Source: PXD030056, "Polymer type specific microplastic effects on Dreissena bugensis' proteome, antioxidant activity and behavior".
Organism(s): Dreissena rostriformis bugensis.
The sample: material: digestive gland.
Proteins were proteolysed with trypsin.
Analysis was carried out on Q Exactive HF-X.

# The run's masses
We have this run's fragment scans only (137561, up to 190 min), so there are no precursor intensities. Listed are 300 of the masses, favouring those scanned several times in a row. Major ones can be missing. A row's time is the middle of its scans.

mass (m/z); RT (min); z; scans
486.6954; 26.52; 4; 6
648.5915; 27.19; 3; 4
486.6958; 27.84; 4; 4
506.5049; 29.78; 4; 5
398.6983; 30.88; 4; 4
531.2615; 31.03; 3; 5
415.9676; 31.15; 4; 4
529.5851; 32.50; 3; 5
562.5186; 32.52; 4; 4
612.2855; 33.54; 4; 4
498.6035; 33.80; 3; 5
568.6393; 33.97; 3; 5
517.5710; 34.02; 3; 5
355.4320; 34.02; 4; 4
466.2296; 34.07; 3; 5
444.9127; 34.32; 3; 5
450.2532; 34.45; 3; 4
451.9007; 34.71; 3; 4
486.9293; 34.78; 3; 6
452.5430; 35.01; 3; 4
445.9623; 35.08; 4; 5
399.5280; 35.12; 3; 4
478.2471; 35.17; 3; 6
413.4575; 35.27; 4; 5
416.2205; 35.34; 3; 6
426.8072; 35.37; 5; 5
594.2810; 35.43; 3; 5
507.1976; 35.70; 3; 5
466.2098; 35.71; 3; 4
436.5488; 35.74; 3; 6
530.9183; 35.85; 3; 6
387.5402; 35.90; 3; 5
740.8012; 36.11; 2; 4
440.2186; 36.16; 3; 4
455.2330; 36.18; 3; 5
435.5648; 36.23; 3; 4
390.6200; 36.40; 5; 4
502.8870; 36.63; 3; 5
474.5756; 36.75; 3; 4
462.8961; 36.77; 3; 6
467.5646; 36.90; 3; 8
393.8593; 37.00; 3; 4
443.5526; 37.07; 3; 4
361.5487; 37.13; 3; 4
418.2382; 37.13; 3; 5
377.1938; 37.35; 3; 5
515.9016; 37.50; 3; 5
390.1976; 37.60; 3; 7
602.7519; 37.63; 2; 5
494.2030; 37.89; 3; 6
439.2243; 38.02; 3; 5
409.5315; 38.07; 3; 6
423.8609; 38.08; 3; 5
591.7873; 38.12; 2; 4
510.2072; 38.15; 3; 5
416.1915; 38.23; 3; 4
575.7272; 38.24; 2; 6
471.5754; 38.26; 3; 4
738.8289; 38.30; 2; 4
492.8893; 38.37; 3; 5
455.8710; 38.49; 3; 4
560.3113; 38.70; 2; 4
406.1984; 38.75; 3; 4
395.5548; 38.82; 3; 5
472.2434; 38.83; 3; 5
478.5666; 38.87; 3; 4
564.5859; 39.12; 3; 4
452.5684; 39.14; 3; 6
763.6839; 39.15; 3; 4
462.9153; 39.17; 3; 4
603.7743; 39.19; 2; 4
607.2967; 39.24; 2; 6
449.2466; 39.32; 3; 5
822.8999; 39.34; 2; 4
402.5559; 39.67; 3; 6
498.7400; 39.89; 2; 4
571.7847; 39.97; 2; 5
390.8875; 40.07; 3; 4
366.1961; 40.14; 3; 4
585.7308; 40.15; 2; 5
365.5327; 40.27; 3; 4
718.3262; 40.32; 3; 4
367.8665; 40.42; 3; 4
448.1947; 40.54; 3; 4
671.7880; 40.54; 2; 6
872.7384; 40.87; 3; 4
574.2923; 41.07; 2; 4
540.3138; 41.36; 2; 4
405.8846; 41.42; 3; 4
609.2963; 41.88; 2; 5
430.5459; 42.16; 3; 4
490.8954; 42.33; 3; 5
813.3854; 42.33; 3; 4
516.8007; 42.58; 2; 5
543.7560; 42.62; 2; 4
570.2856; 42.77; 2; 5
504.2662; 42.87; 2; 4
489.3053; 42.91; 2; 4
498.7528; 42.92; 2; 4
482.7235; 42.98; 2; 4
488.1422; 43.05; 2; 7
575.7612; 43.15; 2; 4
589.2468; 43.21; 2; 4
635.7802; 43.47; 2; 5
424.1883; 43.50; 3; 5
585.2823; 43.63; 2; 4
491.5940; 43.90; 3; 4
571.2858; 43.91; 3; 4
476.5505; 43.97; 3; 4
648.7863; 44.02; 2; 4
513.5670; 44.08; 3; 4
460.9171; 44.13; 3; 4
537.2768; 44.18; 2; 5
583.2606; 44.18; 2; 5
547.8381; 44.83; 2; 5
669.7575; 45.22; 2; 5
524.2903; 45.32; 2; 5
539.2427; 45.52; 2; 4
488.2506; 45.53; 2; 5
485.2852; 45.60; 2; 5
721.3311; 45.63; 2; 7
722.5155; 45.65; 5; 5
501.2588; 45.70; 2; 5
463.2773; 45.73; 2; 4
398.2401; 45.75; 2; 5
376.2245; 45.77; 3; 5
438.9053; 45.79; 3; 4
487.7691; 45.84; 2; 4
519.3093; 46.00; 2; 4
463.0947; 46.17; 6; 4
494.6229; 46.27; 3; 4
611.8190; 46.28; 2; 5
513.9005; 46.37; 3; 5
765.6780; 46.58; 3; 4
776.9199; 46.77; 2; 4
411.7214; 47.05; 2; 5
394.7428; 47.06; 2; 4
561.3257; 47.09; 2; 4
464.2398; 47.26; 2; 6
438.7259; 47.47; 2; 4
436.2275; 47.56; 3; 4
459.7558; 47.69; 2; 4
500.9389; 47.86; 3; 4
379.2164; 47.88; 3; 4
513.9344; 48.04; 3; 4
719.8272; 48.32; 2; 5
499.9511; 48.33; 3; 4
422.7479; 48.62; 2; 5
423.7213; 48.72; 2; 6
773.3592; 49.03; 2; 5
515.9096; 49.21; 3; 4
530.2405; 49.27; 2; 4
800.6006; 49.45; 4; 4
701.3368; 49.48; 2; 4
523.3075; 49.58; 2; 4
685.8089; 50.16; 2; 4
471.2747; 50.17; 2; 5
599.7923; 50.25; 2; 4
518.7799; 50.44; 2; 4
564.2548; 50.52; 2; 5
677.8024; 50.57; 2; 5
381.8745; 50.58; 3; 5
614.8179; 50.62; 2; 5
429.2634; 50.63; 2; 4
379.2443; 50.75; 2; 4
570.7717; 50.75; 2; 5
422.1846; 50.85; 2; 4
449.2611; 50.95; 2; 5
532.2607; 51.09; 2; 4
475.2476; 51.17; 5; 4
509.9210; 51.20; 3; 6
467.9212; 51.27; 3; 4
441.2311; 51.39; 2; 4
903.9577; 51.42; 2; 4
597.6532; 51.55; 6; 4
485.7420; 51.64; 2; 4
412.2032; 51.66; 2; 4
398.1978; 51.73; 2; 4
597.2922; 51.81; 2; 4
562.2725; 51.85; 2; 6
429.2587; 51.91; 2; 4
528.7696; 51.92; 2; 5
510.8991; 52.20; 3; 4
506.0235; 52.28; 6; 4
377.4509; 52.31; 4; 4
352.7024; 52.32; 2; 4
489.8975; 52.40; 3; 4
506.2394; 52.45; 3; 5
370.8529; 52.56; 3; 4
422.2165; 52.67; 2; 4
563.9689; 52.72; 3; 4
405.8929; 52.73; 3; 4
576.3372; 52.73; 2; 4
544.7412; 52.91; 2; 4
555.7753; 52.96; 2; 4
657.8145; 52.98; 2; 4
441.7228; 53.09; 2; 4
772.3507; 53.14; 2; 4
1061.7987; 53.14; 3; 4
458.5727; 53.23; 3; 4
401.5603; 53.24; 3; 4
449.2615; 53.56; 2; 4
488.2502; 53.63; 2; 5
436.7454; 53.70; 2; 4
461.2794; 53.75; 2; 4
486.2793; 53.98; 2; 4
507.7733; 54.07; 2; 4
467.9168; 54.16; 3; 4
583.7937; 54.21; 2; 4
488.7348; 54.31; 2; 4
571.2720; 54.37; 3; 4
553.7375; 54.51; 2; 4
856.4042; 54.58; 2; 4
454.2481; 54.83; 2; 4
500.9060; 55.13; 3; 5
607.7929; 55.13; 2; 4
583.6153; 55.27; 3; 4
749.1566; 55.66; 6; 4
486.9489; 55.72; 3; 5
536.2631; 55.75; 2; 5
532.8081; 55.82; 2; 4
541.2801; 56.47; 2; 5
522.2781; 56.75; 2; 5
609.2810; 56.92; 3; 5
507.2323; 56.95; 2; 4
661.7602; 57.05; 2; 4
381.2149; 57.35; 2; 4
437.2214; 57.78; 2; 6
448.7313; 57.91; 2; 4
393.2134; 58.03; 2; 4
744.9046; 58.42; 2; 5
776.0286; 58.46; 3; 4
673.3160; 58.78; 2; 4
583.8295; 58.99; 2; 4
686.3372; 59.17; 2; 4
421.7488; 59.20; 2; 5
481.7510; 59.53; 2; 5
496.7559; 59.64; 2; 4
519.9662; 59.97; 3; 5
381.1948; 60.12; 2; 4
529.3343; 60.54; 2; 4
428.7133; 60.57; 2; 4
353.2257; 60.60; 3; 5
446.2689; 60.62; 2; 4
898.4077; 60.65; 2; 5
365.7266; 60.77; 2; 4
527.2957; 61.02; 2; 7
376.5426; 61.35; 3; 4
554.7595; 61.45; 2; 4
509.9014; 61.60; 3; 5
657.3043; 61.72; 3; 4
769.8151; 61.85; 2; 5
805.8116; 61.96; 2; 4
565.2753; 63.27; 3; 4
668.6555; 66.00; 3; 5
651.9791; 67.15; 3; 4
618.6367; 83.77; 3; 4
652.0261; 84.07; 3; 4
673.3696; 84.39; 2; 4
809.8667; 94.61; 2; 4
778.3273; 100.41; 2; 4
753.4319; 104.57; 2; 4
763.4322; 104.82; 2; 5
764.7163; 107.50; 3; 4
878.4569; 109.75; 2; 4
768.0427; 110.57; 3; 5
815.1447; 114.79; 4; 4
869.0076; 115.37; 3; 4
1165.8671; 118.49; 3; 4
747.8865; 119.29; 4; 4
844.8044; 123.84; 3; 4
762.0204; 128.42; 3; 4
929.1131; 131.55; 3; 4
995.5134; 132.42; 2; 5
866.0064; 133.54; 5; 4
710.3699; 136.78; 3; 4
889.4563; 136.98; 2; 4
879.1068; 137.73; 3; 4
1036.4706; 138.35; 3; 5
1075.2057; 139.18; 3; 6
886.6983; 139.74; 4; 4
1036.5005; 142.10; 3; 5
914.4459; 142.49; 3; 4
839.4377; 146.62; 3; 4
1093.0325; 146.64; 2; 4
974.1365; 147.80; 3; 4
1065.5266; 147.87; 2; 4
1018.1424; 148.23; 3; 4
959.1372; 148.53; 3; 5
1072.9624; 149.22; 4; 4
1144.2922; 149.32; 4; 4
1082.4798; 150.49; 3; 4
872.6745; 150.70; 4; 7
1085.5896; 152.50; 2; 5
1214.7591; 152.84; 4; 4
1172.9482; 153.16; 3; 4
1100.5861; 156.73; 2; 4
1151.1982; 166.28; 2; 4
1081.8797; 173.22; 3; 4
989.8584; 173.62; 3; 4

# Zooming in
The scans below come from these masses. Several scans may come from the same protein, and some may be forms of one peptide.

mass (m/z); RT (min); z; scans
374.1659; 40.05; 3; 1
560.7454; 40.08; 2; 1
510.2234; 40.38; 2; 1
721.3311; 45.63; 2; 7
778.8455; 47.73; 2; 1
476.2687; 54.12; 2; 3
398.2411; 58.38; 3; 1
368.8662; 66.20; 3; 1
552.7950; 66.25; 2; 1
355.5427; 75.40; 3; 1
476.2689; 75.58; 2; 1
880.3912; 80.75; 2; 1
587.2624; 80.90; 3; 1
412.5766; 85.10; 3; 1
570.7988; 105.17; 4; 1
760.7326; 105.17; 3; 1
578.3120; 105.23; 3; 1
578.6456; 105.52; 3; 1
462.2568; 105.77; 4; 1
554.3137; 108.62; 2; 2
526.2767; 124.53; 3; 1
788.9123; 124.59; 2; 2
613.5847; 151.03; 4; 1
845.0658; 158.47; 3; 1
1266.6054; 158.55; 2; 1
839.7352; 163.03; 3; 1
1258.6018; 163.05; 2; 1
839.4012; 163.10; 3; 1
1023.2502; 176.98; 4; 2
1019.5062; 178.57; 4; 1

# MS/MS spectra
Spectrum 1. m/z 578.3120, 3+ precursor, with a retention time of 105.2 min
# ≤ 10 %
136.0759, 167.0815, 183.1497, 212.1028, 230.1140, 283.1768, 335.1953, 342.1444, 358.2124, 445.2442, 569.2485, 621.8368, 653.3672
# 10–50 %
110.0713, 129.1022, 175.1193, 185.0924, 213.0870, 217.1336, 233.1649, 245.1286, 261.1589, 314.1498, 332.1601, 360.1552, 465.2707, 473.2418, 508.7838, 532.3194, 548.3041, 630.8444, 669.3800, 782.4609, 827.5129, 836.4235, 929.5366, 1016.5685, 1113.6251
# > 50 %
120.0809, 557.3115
ID: DPFLFPSFIHTQKR
Estimated confidence: near certain, 99%
Ions assigned: Imm-H = 110.07; Imm-F = 120.08; y1 = 175.12; a2 = 185.09; internal TQ-H2O = 212.10; b2 = 213.09; internal PF-CO = 217.13; internal TQ = 230.11; internal FL-CO = 233.16; internal PF = 245.13; internal FL = 261.16; a3 = 332.16; y5²⁺ = 335.20; b3-H2O = 342.14; internal PFL = 358.21; b3 = 360.16; a4 = 445.24; y7²⁺ = 465.27; b4 = 473.24; y8²⁺ = 508.78; y4 = 532.32; y9-H2O²⁺ = 548.30; y9²⁺ = 557.31; y10-H2O²⁺ = 621.84; y10²⁺ = 630.84; y5 = 669.38; y6 = 782.46; y7 = 929.54; y8 = 1016.57; y9 = 1113.63

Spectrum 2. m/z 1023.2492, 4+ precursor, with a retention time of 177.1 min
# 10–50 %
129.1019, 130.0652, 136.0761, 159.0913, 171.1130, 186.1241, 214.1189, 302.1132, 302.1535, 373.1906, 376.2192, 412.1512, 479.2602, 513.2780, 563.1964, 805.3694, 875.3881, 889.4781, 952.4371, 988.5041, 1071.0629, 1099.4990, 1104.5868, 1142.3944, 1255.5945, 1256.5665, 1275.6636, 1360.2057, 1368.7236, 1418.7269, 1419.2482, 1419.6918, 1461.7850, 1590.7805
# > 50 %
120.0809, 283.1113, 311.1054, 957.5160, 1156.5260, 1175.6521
ID: M(ox)YTEEGNWDIVGNNTPIFFIRDPFLFPSFIHTQK
Estimated confidence: very likely, 90%
Ions assigned: Imm-F = 120.08; y1-H2O = 129.10; Imm-Y = 136.08; Imm-W = 159.09; a2 = 283.11; internal WD = 302.11; b2 = 311.11; y3 = 376.22; b3 = 412.15; y8²⁺ = 479.26; y4 = 513.28; y8 = 957.52; y9 = 1104.59; b9 = 1142.39; y19²⁺ = 1175.65; y23-NH3²⁺ = 1360.21; y23²⁺ = 1368.72; y12 = 1461.79

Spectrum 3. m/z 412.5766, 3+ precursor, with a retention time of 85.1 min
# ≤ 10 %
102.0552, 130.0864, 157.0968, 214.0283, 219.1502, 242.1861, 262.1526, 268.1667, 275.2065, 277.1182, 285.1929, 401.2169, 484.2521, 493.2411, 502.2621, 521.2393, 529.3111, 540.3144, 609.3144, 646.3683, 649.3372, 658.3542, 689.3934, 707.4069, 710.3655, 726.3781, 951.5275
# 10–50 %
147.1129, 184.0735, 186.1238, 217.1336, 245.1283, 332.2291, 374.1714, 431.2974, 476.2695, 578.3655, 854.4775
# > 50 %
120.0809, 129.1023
ID: (carb)-LKPFEFVGKK
Estimated confidence: very likely, 90%
Ions assigned: Imm-E = 102.06; Imm-F = 120.08; a1 = 129.10; y1-NH3 = 130.09; y1 = 147.11; b1 = 157.10; internal GK = 186.12; internal PF-CO = 217.13; internal PF = 245.13; b2-NH3 = 268.17; y2 = 275.21; internal FE = 277.12; b2 = 285.19; y3 = 332.23; internal PFE = 374.17; y4 = 431.30; y8²⁺ = 476.27; internal KPFE = 502.26; internal PFEF = 521.24; b4 = 529.31; y9²⁺ = 540.31; y5 = 578.37; b5 = 658.35; y6-H2O = 689.39; y6 = 707.41; y7 = 854.48; y8 = 951.53

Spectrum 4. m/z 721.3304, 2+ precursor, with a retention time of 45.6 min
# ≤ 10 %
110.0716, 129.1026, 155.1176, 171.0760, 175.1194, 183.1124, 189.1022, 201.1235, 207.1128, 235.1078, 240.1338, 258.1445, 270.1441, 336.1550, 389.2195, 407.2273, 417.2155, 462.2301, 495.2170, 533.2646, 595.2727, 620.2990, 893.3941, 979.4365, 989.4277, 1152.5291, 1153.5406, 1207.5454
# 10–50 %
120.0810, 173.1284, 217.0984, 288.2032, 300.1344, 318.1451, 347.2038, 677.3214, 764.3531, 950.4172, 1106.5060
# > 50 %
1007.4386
ID: FSTVGGESGSADTAR
Estimated confidence: near certain, 99%
Ions assigned: Imm-F = 120.08; internal TV-CO = 173.13; y1 = 175.12; internal TV-H2O = 183.11; internal TV = 201.12; a2 = 207.11; b2-H2O = 217.10; b2 = 235.11; internal TVG-H2O = 240.13; internal TVG = 258.14; b3-H2O = 318.15; b3 = 336.16; y3 = 347.20; b4-H2O = 417.22; y4 = 462.23; y11-H2O²⁺ = 495.22; y5 = 533.26; y13-H2O²⁺ = 595.27; y6 = 620.30; y7 = 677.32; y8 = 764.35; y9 = 893.39; y10 = 950.42; y11-H2O = 989.43; y11 = 1007.44; y12 = 1106.51; y13 = 1207.55

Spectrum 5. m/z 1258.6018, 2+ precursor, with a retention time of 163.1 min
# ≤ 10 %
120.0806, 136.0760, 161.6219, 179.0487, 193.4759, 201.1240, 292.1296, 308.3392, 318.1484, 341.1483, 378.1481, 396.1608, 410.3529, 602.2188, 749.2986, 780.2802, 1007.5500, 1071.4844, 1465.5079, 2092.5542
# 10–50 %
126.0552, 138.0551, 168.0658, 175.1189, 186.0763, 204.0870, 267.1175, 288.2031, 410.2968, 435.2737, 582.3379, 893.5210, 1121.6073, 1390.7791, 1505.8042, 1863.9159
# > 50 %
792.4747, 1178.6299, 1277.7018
ID: MYTEEGNWDIVGNNTPIFFIR
Estimated confidence: near certain, 99%
Ions assigned: Imm-F = 120.08; Imm-Y = 136.08; y1 = 175.12; a2 = 267.12; y2 = 288.20; b3-H2O = 378.15; b3 = 396.16; y3 = 435.27; y4 = 582.34; y6 = 792.47; y7 = 893.52; y9 = 1121.61; y10 = 1178.63; y11 = 1277.70; y12 = 1390.78; y13 = 1505.80

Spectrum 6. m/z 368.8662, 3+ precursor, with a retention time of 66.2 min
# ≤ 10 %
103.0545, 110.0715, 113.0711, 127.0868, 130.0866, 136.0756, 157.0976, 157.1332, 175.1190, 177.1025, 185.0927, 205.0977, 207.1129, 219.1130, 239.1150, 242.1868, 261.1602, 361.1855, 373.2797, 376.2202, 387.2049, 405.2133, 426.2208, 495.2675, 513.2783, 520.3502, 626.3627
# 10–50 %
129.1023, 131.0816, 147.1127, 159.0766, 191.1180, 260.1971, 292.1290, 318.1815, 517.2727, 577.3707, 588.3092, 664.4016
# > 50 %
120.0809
ID: FPSFIHTQK
Estimated confidence: likely, 75%
Lower-ranked matches: none of these (long shot, 25%)
Ions assigned: Imm-H = 110.07; Imm-F = 120.08; y1-H2O = 129.10; y1-NH3 = 130.09; y1 = 147.11; y3 = 376.22; y4-H2O = 495.27; y4 = 513.28; y5 = 626.36

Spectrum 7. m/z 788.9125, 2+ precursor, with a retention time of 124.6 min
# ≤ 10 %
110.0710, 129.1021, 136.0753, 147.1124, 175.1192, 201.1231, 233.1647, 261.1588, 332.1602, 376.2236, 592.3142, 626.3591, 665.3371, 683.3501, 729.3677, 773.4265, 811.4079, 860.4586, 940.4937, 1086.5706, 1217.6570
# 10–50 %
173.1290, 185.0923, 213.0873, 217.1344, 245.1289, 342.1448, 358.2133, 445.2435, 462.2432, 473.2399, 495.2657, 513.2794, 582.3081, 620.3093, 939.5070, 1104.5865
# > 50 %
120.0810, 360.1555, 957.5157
Against scan 1, this peptide measures about 156.10 Da lighter. The peaks in common include scan 1's b2, b3 and b4. Moved by the same mass: scan 1's y4 to 376.22 (y3 here), y5 to 513.28 (y4 here), y6 to 626.36 (y5 here), y7 to 773.43 (y6 here), y8 to 860.46 (y7 here).
ID: DPFLFPSFIHTQK
Estimated confidence: near certain, 99%
Ions assigned: Imm-H = 110.07; Imm-F = 120.08; y1-H2O = 129.10; y1 = 147.11; a2 = 185.09; b2 = 213.09; internal PF-CO = 217.13; internal FL-CO = 233.16; internal PF = 245.13; internal FL = 261.16; a3 = 332.16; b3-H2O = 342.14; y3-H2O = 358.21; b3 = 360.16; y3 = 376.22; a4 = 445.24; b4 = 473.24; y4-H2O = 495.27; y4 = 513.28; internal PSFIH = 582.31; a5 = 592.31; b5 = 620.31; y5 = 626.36; internal PSFIHT = 683.35; y6 = 773.43; y7 = 860.46; y8-H2O = 939.51; y8-NH3 = 940.49; y8 = 957.52; y9-H2O = 1086.57; y9 = 1104.59; y10 = 1217.66

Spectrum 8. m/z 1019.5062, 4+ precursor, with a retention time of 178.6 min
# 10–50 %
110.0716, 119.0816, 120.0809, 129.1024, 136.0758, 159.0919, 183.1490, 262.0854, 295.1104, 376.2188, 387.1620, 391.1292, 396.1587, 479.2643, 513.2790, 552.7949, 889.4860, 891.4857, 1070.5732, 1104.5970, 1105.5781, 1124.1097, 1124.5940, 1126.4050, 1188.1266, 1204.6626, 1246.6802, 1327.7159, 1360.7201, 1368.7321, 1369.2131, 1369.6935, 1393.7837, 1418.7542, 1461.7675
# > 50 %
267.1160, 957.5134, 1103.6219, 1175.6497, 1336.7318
ID: MYTEEGNWDIVGNNTPIFFIRDPFLFPSFIHTQK picked at isotope +1
Estimated confidence: long shot, 30%
Lower-ranked matches: MYTEEGNWDIVGN(deam)NTPIFFIRDPFLFPSFIHTQK (long shot, 30%); MYTEEGNWDIVGNN(deam)TPIFFIRDPFLFPSFIHTQK (long shot, 25%)
Ions assigned for the first candidate: Imm-H = 110.07; Imm-F = 120.08; y1-H2O = 129.10; Imm-Y = 136.08; Imm-W = 159.09; a2 = 267.12; b2 = 295.11; y3 = 376.22; internal GNNT = 387.16; b3 = 396.16; y8²⁺ = 479.26; y4 = 513.28; y9²⁺ = 552.79; y8 = 957.51; y17²⁺ = 1070.57; y9 = 1104.60; b9 = 1126.41; y19²⁺ = 1175.65; y23²⁺ = 1368.73; y12 = 1461.77

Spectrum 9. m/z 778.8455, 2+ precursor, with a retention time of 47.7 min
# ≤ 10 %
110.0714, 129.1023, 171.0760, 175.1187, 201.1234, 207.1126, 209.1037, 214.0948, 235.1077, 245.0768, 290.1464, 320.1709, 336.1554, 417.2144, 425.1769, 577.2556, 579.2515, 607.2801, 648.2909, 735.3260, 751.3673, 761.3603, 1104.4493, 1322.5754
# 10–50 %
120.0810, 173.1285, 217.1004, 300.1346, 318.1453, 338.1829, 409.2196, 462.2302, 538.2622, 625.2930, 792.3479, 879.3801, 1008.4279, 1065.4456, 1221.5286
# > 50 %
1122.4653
Against scan 4, this peptide measures about 115.03 Da heavier. Shared peaks include scan 4's b2 and b3. Moved by the same mass: scan 4's y1 to 290.15 (y2 here), y3 to 462.23 (y4 here), y4 to 577.26 (y5 here), y5 to 648.29 (y6 here), y6 to 735.33 (y7 here).
ID: FSTVGGESGSADTARD
Estimated confidence: near certain, 99%
Ions assigned: Imm-F = 120.08; internal TV-CO = 173.13; internal TV = 201.12; a2 = 207.11; b2 = 235.11; y2 = 290.15; b3-H2O = 318.15; b3 = 336.16; b4-H2O = 417.21; y4 = 462.23; y5 = 577.26; y6 = 648.29; y7 = 735.33; y8 = 792.35; y9 = 879.38; y10 = 1008.43; y11 = 1065.45; y12-H2O = 1104.45; y12 = 1122.47; y13 = 1221.53; y14 = 1322.58

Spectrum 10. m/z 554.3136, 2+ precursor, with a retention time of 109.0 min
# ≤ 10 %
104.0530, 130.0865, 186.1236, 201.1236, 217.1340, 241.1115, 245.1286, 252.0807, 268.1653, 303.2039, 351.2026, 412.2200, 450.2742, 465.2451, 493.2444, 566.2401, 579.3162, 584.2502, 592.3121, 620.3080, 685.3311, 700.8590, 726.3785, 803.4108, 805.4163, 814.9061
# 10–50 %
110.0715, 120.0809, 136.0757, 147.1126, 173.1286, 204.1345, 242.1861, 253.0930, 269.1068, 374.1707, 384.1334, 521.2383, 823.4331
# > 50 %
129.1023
Relative to scan 3, the neutral mass is about 128.10 Da lighter. Recurring here: that scan's y1. Moved by the same mass: that scan's y3 to 204.13 (y2 here), y4 to 303.20 (y3 here), y5 to 450.27 (y4 here), y6 to 579.32 (y5 here), y7 to 726.38 (y6 here).
ID: (carb)-LKPFEFVGK
Estimated confidence: very likely, 90%
Ions assigned: Imm-F = 120.08; a1 = 129.10; y1-NH3 = 130.09; y1 = 147.11; y2-H2O = 186.12; y2 = 204.13; internal PF-CO = 217.13; internal PF = 245.13; b2-NH3 = 268.17; y3 = 303.20; internal PFE = 374.17; y7²⁺ = 412.22; y4 = 450.27; internal PFEF = 521.24; y5 = 579.32; internal PFEFV = 620.31; y6 = 726.38; b6 = 805.42; y7 = 823.43

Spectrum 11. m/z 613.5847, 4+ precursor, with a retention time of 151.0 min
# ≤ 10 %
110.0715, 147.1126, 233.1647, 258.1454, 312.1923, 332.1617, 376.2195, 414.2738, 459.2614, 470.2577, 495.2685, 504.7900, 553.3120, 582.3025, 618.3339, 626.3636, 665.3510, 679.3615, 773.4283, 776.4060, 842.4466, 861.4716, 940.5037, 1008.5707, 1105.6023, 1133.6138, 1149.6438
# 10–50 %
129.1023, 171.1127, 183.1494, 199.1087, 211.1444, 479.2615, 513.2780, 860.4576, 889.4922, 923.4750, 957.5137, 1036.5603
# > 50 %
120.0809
Against scan 7, the neutral mass is about 874.50 Da heavier. The peaks in common include scan 7's y1, y3, y4, y5, y6, y7 and y8.
ID: TPIFFIRDPFLFPSFIHTQK
Estimated confidence: near certain, 99%
Ions assigned: Imm-H = 110.07; Imm-F = 120.08; y1-H2O = 129.10; y1 = 147.11; a2 = 171.11; internal PI-CO = 183.15; b2 = 199.11; internal PI = 211.14; y2-NH3 = 258.15; b3 = 312.19; internal FPS = 332.16; y3 = 376.22; b4 = 459.26; y8-H2O²⁺ = 470.26; y8²⁺ = 479.26; y4-H2O = 495.27; y4 = 513.28; internal PSFIH = 582.30; y5 = 626.36; y6 = 773.43; y7-H2O = 842.45; y7 = 860.46; y8 = 957.51

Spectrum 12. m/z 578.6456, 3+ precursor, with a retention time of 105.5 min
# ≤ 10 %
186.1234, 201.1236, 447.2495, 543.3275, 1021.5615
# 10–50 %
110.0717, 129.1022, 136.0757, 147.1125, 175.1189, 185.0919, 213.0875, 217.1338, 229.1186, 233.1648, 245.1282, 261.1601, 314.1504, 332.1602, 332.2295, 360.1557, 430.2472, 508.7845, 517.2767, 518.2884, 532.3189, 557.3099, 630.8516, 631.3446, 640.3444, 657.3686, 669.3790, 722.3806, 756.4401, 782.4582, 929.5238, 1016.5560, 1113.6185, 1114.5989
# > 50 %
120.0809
ID: DPFLFPSFIHTQKR picked at isotope +1
Estimated confidence: near certain, 99%
Ions assigned: Imm-H = 110.07; Imm-F = 120.08; y1 = 175.12; a2 = 185.09; b2 = 213.09; internal PF-CO = 217.13; internal FL-CO = 233.16; internal PF = 245.13; internal FL = 261.16; a3 = 332.16; b3 = 360.16; y8²⁺ = 508.78; y4 = 532.32; y9²⁺ = 557.31; y10²⁺ = 630.85; y5 = 669.38; y6 = 782.46; y7 = 929.52; y8 = 1016.56; y9 = 1113.62

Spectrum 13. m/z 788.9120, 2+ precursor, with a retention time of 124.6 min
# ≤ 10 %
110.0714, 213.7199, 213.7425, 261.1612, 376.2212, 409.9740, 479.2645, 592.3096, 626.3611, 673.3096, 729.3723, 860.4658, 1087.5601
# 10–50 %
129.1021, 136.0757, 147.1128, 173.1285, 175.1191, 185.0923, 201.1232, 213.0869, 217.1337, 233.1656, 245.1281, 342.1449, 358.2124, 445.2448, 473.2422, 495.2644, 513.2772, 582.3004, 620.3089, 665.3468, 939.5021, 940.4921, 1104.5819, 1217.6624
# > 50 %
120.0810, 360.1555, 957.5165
Same precursor as scan 7 and at about the same time. The peaks in common include scan 7's y1, y3, y4, y5, y7, y8, y9 and y10.
ID: DPFLFPSFIHTQK
Estimated confidence: near certain, 99%
Ions assigned: Imm-H = 110.07; Imm-F = 120.08; y1-H2O = 129.10; y1 = 147.11; a2 = 185.09; b2 = 213.09; internal PF-CO = 217.13; internal FL-CO = 233.17; internal PF = 245.13; internal FL = 261.16; b3-H2O = 342.14; y3-H2O = 358.21; b3 = 360.16; y3 = 376.22; a4 = 445.24; b4 = 473.24; y8²⁺ = 479.26; y4-H2O = 495.26; y4 = 513.28; internal PSFIH = 582.30; a5 = 592.31; b5 = 620.31; y5 = 626.36; y7 = 860.47; y8-H2O = 939.50; y8-NH3 = 940.49; y8 = 957.52; y9-NH3 = 1087.56; y9 = 1104.58; y10 = 1217.66

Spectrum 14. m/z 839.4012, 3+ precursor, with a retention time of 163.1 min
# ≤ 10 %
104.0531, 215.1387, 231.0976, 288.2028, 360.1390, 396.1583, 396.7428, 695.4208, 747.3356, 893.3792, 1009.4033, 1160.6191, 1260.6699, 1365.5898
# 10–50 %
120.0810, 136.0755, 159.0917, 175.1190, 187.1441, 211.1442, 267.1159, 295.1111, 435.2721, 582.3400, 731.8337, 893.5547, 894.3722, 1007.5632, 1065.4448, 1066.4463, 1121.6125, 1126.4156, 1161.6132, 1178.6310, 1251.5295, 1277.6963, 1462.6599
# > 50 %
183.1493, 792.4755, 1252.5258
Same neutral mass as scan 5, in a different charge state and at about the same time. Recurring here: scan 5's y1, y2, y3, y4, y6, y9, y10 and y11.
ID: MYTEEGNWDIVGNNTPIFFIR
Estimated confidence: near certain, 99%
Ions assigned: Imm-M = 104.05; Imm-F = 120.08; Imm-Y = 136.08; Imm-W = 159.09; y1 = 175.12; internal PI-CO = 183.15; internal PI = 211.14; internal TE = 231.10; a2 = 267.12; y2 = 288.20; b2 = 295.11; internal TEE = 360.14; b3 = 396.16; y6²⁺ = 396.74; y3 = 435.27; y4 = 582.34; y5 = 695.42; y6 = 792.48; y8 = 1007.56; y9 = 1121.61; b9 = 1126.42; y10-H2O = 1160.62; y10-NH3 = 1161.61; y10 = 1178.63; y11-NH3 = 1260.67; y11 = 1277.70

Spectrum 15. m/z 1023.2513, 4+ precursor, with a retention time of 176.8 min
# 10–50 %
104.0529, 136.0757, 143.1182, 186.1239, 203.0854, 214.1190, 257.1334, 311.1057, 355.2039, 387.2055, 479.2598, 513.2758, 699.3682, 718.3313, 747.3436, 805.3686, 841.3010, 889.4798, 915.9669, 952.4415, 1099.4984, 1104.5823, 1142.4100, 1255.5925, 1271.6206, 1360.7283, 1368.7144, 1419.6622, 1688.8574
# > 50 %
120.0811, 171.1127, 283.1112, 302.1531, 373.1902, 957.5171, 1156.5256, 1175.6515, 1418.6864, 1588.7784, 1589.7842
Same precursor as scan 2 and at about the same time. The peaks in common include scan 2's b2, b9, y4, y8, y8²⁺, y9, y19²⁺ and y23²⁺.
ID: M(ox)YTEEGNWDIVGNNTPIFFIRDPFLFPSFIHTQK
Estimated confidence: toss-up, 60%
Lower-ranked matches: none of these (toss-up, 40%)
Ions assigned: Imm-M = 104.05; Imm-F = 120.08; Imm-Y = 136.08; a2 = 283.11; b2 = 311.11; y8²⁺ = 479.26; y4 = 513.28; b7 = 841.30; y8 = 957.52; y9 = 1104.58; b9 = 1142.41; y19²⁺ = 1175.65; y23²⁺ = 1368.71

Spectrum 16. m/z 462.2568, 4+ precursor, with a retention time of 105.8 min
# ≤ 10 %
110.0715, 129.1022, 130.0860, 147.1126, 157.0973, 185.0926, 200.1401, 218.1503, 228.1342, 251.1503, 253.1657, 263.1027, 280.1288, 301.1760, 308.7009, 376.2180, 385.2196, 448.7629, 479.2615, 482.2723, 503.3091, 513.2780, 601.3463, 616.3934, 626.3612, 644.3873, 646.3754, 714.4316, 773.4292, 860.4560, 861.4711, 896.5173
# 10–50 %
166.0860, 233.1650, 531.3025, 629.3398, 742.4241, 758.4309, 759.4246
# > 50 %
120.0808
Relative to scan 7, this peptide measures about 269.19 Da heavier. Recurring here: scan 7's y1, y3, y4, y5, y6 and y7. Shifted by that mass: scan 7's b2 to 482.27 (b4 here), b3 to 629.34 (b5 here), b4 to 742.42 (b6 here).
ID: IRDPFLFPSFIHTQK
Estimated confidence: near certain, 99%
Ions assigned: Imm-H = 110.07; Imm-F = 120.08; y1-H2O = 129.10; y1-NH3 = 130.09; y1 = 147.11; internal PS-CO = 157.10; internal PS = 185.09; internal IH = 251.15; b2-NH3 = 253.17; y3 = 376.22; b3 = 385.22; y8²⁺ = 479.26; b4 = 482.27; y4 = 513.28; a5 = 601.35; y5 = 626.36; b5 = 629.34; a6 = 714.43; b6 = 742.42; y6 = 773.43; y7 = 860.46

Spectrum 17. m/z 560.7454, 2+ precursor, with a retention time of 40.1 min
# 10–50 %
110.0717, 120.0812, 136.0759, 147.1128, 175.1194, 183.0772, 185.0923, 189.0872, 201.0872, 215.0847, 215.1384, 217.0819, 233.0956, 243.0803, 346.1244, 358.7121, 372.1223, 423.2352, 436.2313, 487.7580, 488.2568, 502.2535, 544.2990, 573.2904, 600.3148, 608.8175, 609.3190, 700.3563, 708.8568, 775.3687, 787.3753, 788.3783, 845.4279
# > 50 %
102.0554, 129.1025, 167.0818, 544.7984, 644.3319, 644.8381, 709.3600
ID: TDEMAHFNR
Estimated confidence: near certain, 99%
Ions assigned: Imm-E = 102.06; Imm-H = 110.07; Imm-F = 120.08; y1 = 175.12; a2 = 189.09; b2 = 217.08; b3 = 346.12; y3 = 436.23; y4 = 573.29; y5 = 644.33; y6 = 775.37

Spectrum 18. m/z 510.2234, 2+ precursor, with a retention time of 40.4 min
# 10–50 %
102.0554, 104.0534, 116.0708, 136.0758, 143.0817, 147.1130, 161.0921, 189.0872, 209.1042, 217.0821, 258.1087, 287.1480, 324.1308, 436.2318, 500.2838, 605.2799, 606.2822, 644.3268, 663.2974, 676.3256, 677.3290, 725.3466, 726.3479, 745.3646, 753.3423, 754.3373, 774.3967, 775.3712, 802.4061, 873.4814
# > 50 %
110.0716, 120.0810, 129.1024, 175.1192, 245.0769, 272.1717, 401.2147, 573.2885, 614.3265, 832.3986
Compared with scan 17, the neutral mass is about 101.04 Da lighter. Recurring here: that scan's y1, y3, y4, y5 and y6. Shifted by that mass: scan 17's b3 to 245.08 (b2 here).
ID: DEMAHFNR
Estimated confidence: near certain, 99%
Ions assigned: Imm-E = 102.06; Imm-M = 104.05; Imm-H = 110.07; Imm-F = 120.08; y1 = 175.12; a2 = 217.08; b2 = 245.08; y4²⁺ = 287.15; y3 = 436.23; y4 = 573.29; y5 = 644.33; y6 = 775.37

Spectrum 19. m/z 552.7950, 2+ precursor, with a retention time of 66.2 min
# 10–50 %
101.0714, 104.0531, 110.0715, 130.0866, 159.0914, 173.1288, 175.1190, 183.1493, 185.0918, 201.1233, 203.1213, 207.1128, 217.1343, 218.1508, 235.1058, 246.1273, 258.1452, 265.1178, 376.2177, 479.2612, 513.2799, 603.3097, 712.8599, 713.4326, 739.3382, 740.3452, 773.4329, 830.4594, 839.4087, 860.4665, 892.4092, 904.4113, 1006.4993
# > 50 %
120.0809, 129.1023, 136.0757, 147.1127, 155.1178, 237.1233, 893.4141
Against scan 13, the neutral mass is about 472.23 Da lighter. Recurring here: scan 13's y1, y3, y4, y7 and y8²⁺.
ID: FPSFIHTQK
Estimated confidence: near certain, 99%
Ions assigned: Imm-Q = 101.07; Imm-H = 110.07; Imm-F = 120.08; y1-H2O = 129.10; y1-NH3 = 130.09; y1 = 147.11; a2 = 217.13; y2-NH3 = 258.15; y3 = 376.22; y8²⁺ = 479.26; y4 = 513.28; y6 = 773.43; y7 = 860.47

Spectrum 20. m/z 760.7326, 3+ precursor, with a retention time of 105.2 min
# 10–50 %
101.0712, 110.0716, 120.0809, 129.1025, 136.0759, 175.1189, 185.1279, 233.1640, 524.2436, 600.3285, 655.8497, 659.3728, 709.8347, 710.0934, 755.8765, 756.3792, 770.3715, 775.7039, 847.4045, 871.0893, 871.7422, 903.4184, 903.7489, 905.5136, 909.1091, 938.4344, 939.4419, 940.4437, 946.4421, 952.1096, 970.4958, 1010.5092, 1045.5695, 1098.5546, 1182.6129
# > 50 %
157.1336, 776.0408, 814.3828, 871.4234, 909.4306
ID: FISLRPETTHQVSFLFSDR
Estimated confidence: very likely, 90%
Ions assigned: Imm-Q = 101.07; Imm-H = 110.07; Imm-F = 120.08; y1 = 175.12; a2 = 233.16; y4 = 524.24; b11²⁺ = 655.85; y7 = 871.42; y8 = 970.50; y17²⁺ = 1010.51; b9 = 1045.57; y9 = 1098.55; b10 = 1182.61

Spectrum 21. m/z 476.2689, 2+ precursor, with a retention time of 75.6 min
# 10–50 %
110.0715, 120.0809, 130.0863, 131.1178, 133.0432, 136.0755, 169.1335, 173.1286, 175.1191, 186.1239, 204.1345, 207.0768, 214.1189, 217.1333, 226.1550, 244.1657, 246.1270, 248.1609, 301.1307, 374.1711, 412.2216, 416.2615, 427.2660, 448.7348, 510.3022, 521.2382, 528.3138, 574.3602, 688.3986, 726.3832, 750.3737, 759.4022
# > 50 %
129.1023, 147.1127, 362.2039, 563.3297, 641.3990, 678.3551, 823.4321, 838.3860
Relative to scan 10, this peptide measures about 156.09 Da lighter. The peaks in common include that scan's y1, y2, y6, y7 and y7²⁺.
ID: KPFEFVGK
Estimated confidence: near certain, 98%
Ions assigned: Imm-F = 120.08; y1-H2O = 129.10; y1-NH3 = 130.09; y1 = 147.11; y2-H2O = 186.12; y2 = 204.13; b2 = 226.16; y7²⁺ = 412.22; y6 = 726.38; y7 = 823.43

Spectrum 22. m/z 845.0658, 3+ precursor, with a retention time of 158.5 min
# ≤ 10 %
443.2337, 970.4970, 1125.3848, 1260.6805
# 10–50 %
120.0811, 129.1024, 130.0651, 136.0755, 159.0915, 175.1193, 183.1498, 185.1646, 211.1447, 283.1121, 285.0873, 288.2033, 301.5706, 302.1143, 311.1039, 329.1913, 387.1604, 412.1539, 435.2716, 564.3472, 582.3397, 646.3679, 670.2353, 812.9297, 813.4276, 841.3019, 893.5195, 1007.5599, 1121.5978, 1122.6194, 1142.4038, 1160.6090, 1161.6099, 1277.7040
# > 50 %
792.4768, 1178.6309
ID: M(ox)YTEEGNWDIVGNNTPIFFIR picked at isotope +1
Estimated confidence: near certain, 99%
Ions assigned: Imm-F = 120.08; Imm-Y = 136.08; Imm-W = 159.09; y1 = 175.12; internal PI-CO = 183.15; internal PI = 211.14; a2 = 283.11; y2 = 288.20; internal WD = 302.11; b2 = 311.10; internal GNNT = 387.16; b3 = 412.15; y3 = 435.27; y4 = 582.34; b5 = 670.24; y6 = 792.48; b7 = 841.30; y7 = 893.52; y8 = 1007.56; y9 = 1121.60; b9-NH3 = 1125.38; b9 = 1142.40; y10-H2O = 1160.61; y10-NH3 = 1161.61; y10 = 1178.63; y11-NH3 = 1260.68; y11 = 1277.70

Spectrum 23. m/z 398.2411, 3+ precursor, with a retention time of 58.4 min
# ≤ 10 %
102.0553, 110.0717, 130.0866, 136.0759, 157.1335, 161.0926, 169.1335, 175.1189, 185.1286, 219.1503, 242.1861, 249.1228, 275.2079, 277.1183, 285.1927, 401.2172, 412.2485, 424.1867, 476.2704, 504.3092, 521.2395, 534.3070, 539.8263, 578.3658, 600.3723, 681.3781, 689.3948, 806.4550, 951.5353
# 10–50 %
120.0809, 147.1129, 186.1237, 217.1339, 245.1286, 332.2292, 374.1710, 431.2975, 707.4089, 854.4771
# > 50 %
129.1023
Against scan 3, the neutral mass is about 43.01 Da lighter. Shared peaks include scan 3's y2, y3, y4, y5, y6, y7, y8 and y8²⁺. Moved by the same mass: scan 3's b2 to 242.19.
ID: LKPFEFVGKK
Estimated confidence: near certain, 99%
Ions assigned: Imm-E = 102.06; Imm-F = 120.08; y1-H2O = 129.10; y1-NH3 = 130.09; y1 = 147.11; b2 = 242.19; y2 = 275.21; internal VGK = 285.19; y3 = 332.23; internal PFE = 374.17; internal FEF = 424.19; y4 = 431.30; y8²⁺ = 476.27; internal PFEF = 521.24; y5 = 578.37; y6-H2O = 689.39; y6 = 707.41; y7 = 854.48; y8 = 951.54

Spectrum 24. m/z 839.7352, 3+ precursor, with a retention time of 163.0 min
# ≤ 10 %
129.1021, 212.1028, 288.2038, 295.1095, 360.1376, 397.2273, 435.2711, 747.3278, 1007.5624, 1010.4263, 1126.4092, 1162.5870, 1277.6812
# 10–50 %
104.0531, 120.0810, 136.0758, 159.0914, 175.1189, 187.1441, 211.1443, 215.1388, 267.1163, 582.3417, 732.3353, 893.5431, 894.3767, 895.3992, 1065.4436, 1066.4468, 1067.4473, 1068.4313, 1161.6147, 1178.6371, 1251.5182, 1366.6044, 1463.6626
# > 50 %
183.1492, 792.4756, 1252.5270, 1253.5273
ID: MYTEEGNWDIVGNNTPIFFIR picked at isotope +1
Estimated confidence: near certain, 99%
Ions assigned: Imm-M = 104.05; Imm-F = 120.08; Imm-Y = 136.08; Imm-W = 159.09; y1 = 175.12; a2 = 267.12; y2 = 288.20; b2 = 295.11; internal TEE = 360.14; y3 = 435.27; y4 = 582.34; y6 = 792.48; y8 = 1007.56; b9 = 1126.41; y10-NH3 = 1161.61; y10 = 1178.64; y11 = 1277.68

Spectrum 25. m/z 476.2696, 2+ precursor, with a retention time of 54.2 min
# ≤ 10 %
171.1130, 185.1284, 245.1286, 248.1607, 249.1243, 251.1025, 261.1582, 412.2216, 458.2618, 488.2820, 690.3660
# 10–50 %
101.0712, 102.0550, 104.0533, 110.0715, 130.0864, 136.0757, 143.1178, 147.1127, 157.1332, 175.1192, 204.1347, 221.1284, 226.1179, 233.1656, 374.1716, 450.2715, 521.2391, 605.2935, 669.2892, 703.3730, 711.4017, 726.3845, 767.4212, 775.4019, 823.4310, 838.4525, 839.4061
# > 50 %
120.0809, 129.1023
Same precursor as scan 21, but 21 min earlier. Recurring here: that scan's y1, y2, y6, y7 and y7²⁺.
ID: KPFEFVGK
Estimated confidence: near certain, 99%
Ions assigned: Imm-E = 102.06; Imm-F = 120.08; y1-H2O = 129.10; y1-NH3 = 130.09; y1 = 147.11; y2 = 204.13; internal PFE = 374.17; y7²⁺ = 412.22; y4 = 450.27; internal PFEF = 521.24; y6 = 726.38; y7 = 823.43

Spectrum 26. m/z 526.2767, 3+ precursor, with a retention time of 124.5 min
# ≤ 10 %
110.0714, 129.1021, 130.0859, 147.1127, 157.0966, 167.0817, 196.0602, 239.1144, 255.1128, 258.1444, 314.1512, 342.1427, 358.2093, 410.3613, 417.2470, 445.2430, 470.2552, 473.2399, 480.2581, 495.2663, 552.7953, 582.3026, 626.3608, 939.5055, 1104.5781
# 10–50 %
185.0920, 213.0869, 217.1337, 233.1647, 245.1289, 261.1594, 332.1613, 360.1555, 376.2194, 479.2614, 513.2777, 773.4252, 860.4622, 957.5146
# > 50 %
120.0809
Same neutral mass as scan 13, at another charge and at about the same time. Shared peaks include that scan's y1, y3, y4, y5, y7, y8, y8²⁺ and y9.
ID: DPFLFPSFIHTQK
Estimated confidence: near certain, 99%
Ions assigned: Imm-H = 110.07; Imm-F = 120.08; y1-H2O = 129.10; y1-NH3 = 130.09; y1 = 147.11; a2 = 185.09; b2 = 213.09; internal PF-CO = 217.13; internal FL-CO = 233.16; internal HT = 239.11; internal PF = 245.13; y2-NH3 = 258.14; internal FL = 261.16; a3 = 332.16; b3-H2O = 342.14; y3-H2O = 358.21; b3 = 360.16; y3 = 376.22; a4 = 445.24; y8-H2O²⁺ = 470.26; b4 = 473.24; y8²⁺ = 479.26; internal IHTQ = 480.26; y4-H2O = 495.27; y4 = 513.28; y9²⁺ = 552.80; internal PSFIH = 582.30; y5 = 626.36; y6 = 773.43; y7 = 860.46; y8-H2O = 939.51; y8 = 957.51; y9 = 1104.58

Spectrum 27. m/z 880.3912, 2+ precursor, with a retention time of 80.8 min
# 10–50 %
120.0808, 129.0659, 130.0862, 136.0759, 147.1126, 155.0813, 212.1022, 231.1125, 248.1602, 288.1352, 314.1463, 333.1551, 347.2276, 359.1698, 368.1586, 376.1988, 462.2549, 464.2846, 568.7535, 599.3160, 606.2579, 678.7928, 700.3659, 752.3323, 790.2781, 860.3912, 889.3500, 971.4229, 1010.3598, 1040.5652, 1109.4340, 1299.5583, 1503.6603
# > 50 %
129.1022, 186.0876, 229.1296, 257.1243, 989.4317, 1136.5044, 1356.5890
ID: none found

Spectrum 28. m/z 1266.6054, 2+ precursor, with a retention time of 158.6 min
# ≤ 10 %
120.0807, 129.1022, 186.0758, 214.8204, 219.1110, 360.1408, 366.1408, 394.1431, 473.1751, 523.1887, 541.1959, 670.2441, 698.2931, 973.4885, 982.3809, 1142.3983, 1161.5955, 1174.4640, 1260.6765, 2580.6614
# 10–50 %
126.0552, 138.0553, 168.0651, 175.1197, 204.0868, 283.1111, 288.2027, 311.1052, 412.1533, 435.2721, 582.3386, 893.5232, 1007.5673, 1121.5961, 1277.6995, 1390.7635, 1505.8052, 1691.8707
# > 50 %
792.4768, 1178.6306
Compared with scan 5, this peptide measures about 16.01 Da heavier. Shared peaks include that scan's y2, y3, y4, y6, y7, y10, y11 and y13.
ID: M(ox)YTEEGNWDIVGNNTPIFFIR
Estimated confidence: very likely, 90%
Ions assigned: Imm-F = 120.08; y1 = 175.12; a2 = 283.11; y2 = 288.20; b2 = 311.11; internal TEE = 360.14; b3-H2O = 394.14; b3 = 412.15; y3 = 435.27; internal GNWD = 473.18; b4-H2O = 523.19; b4 = 541.20; y4 = 582.34; b5 = 670.24; y6 = 792.48; y7 = 893.52; y8 = 1007.57; b9 = 1142.40; y10-NH3 = 1161.60; y10 = 1178.63; y11-NH3 = 1260.68; y11 = 1277.70; y13 = 1505.81

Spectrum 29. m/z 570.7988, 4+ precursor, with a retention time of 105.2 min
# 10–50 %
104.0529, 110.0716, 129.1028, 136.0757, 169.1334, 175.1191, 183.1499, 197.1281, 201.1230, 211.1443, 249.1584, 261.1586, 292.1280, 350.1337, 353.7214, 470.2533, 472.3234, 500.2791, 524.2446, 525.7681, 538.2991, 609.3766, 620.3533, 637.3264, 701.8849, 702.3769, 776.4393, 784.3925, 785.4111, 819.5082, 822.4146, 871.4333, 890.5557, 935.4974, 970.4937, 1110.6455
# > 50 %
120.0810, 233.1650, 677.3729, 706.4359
Same neutral mass as scan 20, in a different charge state and at about the same time. The peaks in common include that scan's y1, y4, y7 and y8.
ID: FISLRPETTHQVSFLFSDR
Estimated confidence: very likely, 90%
Ions assigned: Imm-H = 110.07; Imm-F = 120.08; y1 = 175.12; a2 = 233.17; b2 = 261.16; internal FSD = 350.13; y4 = 524.24; y5 = 637.33; y6 = 784.39; b14²⁺ = 822.41; y7 = 871.43; y8 = 970.49

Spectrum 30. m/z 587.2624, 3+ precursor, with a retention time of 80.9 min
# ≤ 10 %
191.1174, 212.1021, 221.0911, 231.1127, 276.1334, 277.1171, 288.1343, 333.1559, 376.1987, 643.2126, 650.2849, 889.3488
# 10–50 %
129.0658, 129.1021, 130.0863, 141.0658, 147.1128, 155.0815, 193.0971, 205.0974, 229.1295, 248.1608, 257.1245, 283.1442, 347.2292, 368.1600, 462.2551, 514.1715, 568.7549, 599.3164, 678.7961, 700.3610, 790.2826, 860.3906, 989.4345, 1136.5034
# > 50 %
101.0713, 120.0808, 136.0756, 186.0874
ID: unassigned

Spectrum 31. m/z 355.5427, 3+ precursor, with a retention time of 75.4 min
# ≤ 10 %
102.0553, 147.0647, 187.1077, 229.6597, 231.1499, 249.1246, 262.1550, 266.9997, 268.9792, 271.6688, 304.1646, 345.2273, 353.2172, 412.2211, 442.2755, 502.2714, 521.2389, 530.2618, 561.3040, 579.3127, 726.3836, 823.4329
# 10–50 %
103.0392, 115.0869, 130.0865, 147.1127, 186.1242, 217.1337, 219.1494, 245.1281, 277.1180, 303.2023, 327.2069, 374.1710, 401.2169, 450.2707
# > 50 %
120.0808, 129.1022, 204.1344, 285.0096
Compared with scan 10, the neutral mass is about 43.01 Da lighter. The peaks in common include scan 10's y1, y2, y3, y4, y5, y6, y7 and y7²⁺.
ID: LKPFEFVGK
Estimated confidence: near certain, 99%
Ions assigned: Imm-E = 102.06; Imm-F = 120.08; y1-H2O = 129.10; y1-NH3 = 130.09; y1 = 147.11; y2-H2O = 186.12; y2-NH3 = 187.11; y2 = 204.13; internal PF-CO = 217.13; internal PF = 245.13; internal FE-CO = 249.12; internal FE = 277.12; y3 = 303.20; internal FVG = 304.16; internal PFE = 374.17; y7²⁺ = 412.22; y4 = 450.27; internal PFEF = 521.24; y5-H2O = 561.30; y5 = 579.31; y6 = 726.38; y7 = 823.43

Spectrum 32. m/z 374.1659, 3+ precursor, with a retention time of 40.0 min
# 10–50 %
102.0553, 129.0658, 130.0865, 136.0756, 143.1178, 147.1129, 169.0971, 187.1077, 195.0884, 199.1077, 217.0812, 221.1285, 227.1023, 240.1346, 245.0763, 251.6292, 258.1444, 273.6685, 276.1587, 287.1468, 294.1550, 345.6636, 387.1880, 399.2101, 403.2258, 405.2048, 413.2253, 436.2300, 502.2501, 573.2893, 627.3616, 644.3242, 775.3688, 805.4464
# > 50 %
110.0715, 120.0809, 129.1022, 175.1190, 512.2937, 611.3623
Same neutral mass as scan 17, in a different charge state and at about the same time. Recurring here: scan 17's b2, y1, y3, y4, y5 and y6.
ID: TDEMAHFNR
Estimated confidence: near certain, 99%
Ions assigned: Imm-E = 102.06; Imm-H = 110.07; Imm-F = 120.08; y1 = 175.12; b2 = 217.08; y4²⁺ = 287.15; y3 = 436.23; y4 = 573.29; y5 = 644.32; y6 = 775.37

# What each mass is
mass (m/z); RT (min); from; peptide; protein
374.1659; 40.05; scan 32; TDEMAHFNR; Catalase (A0A9D4HWP6)
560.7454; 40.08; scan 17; TDEMAHFNR; Catalase (A0A9D4HWP6)
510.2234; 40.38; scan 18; DEMAHFNR; Catalase (A0A9D4HWP6)
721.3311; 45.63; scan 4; FSTVGGESGSADTAR; Catalase (A0A9D4HWP6)
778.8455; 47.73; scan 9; FSTVGGESGSADTARD; Catalase (A0A9D4HWP6)
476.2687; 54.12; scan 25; KPFEFVGK; Catalase (A0A9D4HWP6)
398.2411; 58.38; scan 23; LKPFEFVGKK; Catalase (A0A9D4HWP6)
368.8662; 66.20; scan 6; FPSFIHTQK (uncertain); Catalase (A0A9D4HWP6), if the peptide is right
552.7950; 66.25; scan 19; FPSFIHTQK; Catalase (A0A9D4HWP6)
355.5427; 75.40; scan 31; LKPFEFVGK; Catalase (A0A9D4HWP6)
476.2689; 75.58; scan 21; KPFEFVGK; Catalase (A0A9D4HWP6)
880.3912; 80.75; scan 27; no label; -
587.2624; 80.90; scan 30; no label; -
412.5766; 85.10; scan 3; (carb)-LKPFEFVGKK; Catalase (A0A9D4HWP6)
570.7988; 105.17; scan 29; FISLRPETTHQVSFLFSDR; Catalase (A0A9D4HWP6)
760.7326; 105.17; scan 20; FISLRPETTHQVSFLFSDR; Catalase (A0A9D4HWP6)
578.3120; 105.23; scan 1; DPFLFPSFIHTQKR; Catalase (A0A9D4HWP6)
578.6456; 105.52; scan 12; DPFLFPSFIHTQKR picked at isotope +1; Catalase (A0A9D4HWP6)
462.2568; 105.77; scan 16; IRDPFLFPSFIHTQK; Catalase (A0A9D4HWP6)
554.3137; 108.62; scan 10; (carb)-LKPFEFVGK; Catalase (A0A9D4HWP6)
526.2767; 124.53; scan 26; DPFLFPSFIHTQK; Catalase (A0A9D4HWP6)
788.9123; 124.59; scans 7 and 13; DPFLFPSFIHTQK; Catalase (A0A9D4HWP6)
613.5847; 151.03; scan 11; TPIFFIRDPFLFPSFIHTQK; Catalase (A0A9D4HWP6)
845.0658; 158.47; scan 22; M(ox)YTEEGNWDIVGNNTPIFFIR picked at isotope +1; Catalase (A0A9D4HWP6)
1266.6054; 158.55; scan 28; M(ox)YTEEGNWDIVGNNTPIFFIR; Catalase (A0A9D4HWP6)
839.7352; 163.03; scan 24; MYTEEGNWDIVGNNTPIFFIR picked at isotope +1; Catalase (A0A9D4HWP6)
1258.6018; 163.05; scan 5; MYTEEGNWDIVGNNTPIFFIR; Catalase (A0A9D4HWP6)
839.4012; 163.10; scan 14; MYTEEGNWDIVGNNTPIFFIR; Catalase (A0A9D4HWP6)
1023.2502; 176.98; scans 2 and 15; M(ox)YTEEGNWDIVGNNTPIFFIRDPFLFPSFIHTQK; Catalase (A0A9D4HWP6)
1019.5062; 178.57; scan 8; MYTEEGNWDIVGNNTPIFFIRDPFLFPSFIHTQK picked at isotope +1 (modification uncertain); Catalase (A0A9D4HWP6)

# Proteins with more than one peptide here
- Scans 1, 2, 3, 4, 5, 7, 8, 9, 10, 11, 12, 13, 14, 16, 17, 18, 19, 20, 21, 22, 23, 24, 25, 26, 28, 29, 31 and 32: 15 peptides of Catalase (DPMN_042143, A0A9D4HWP6, Dreissena polymorpha). These scans cover residues 55-63, 94-103, 110-125, 133-167 and 182-200 of its 510 residues. Scans 6 and 15 may belong here too.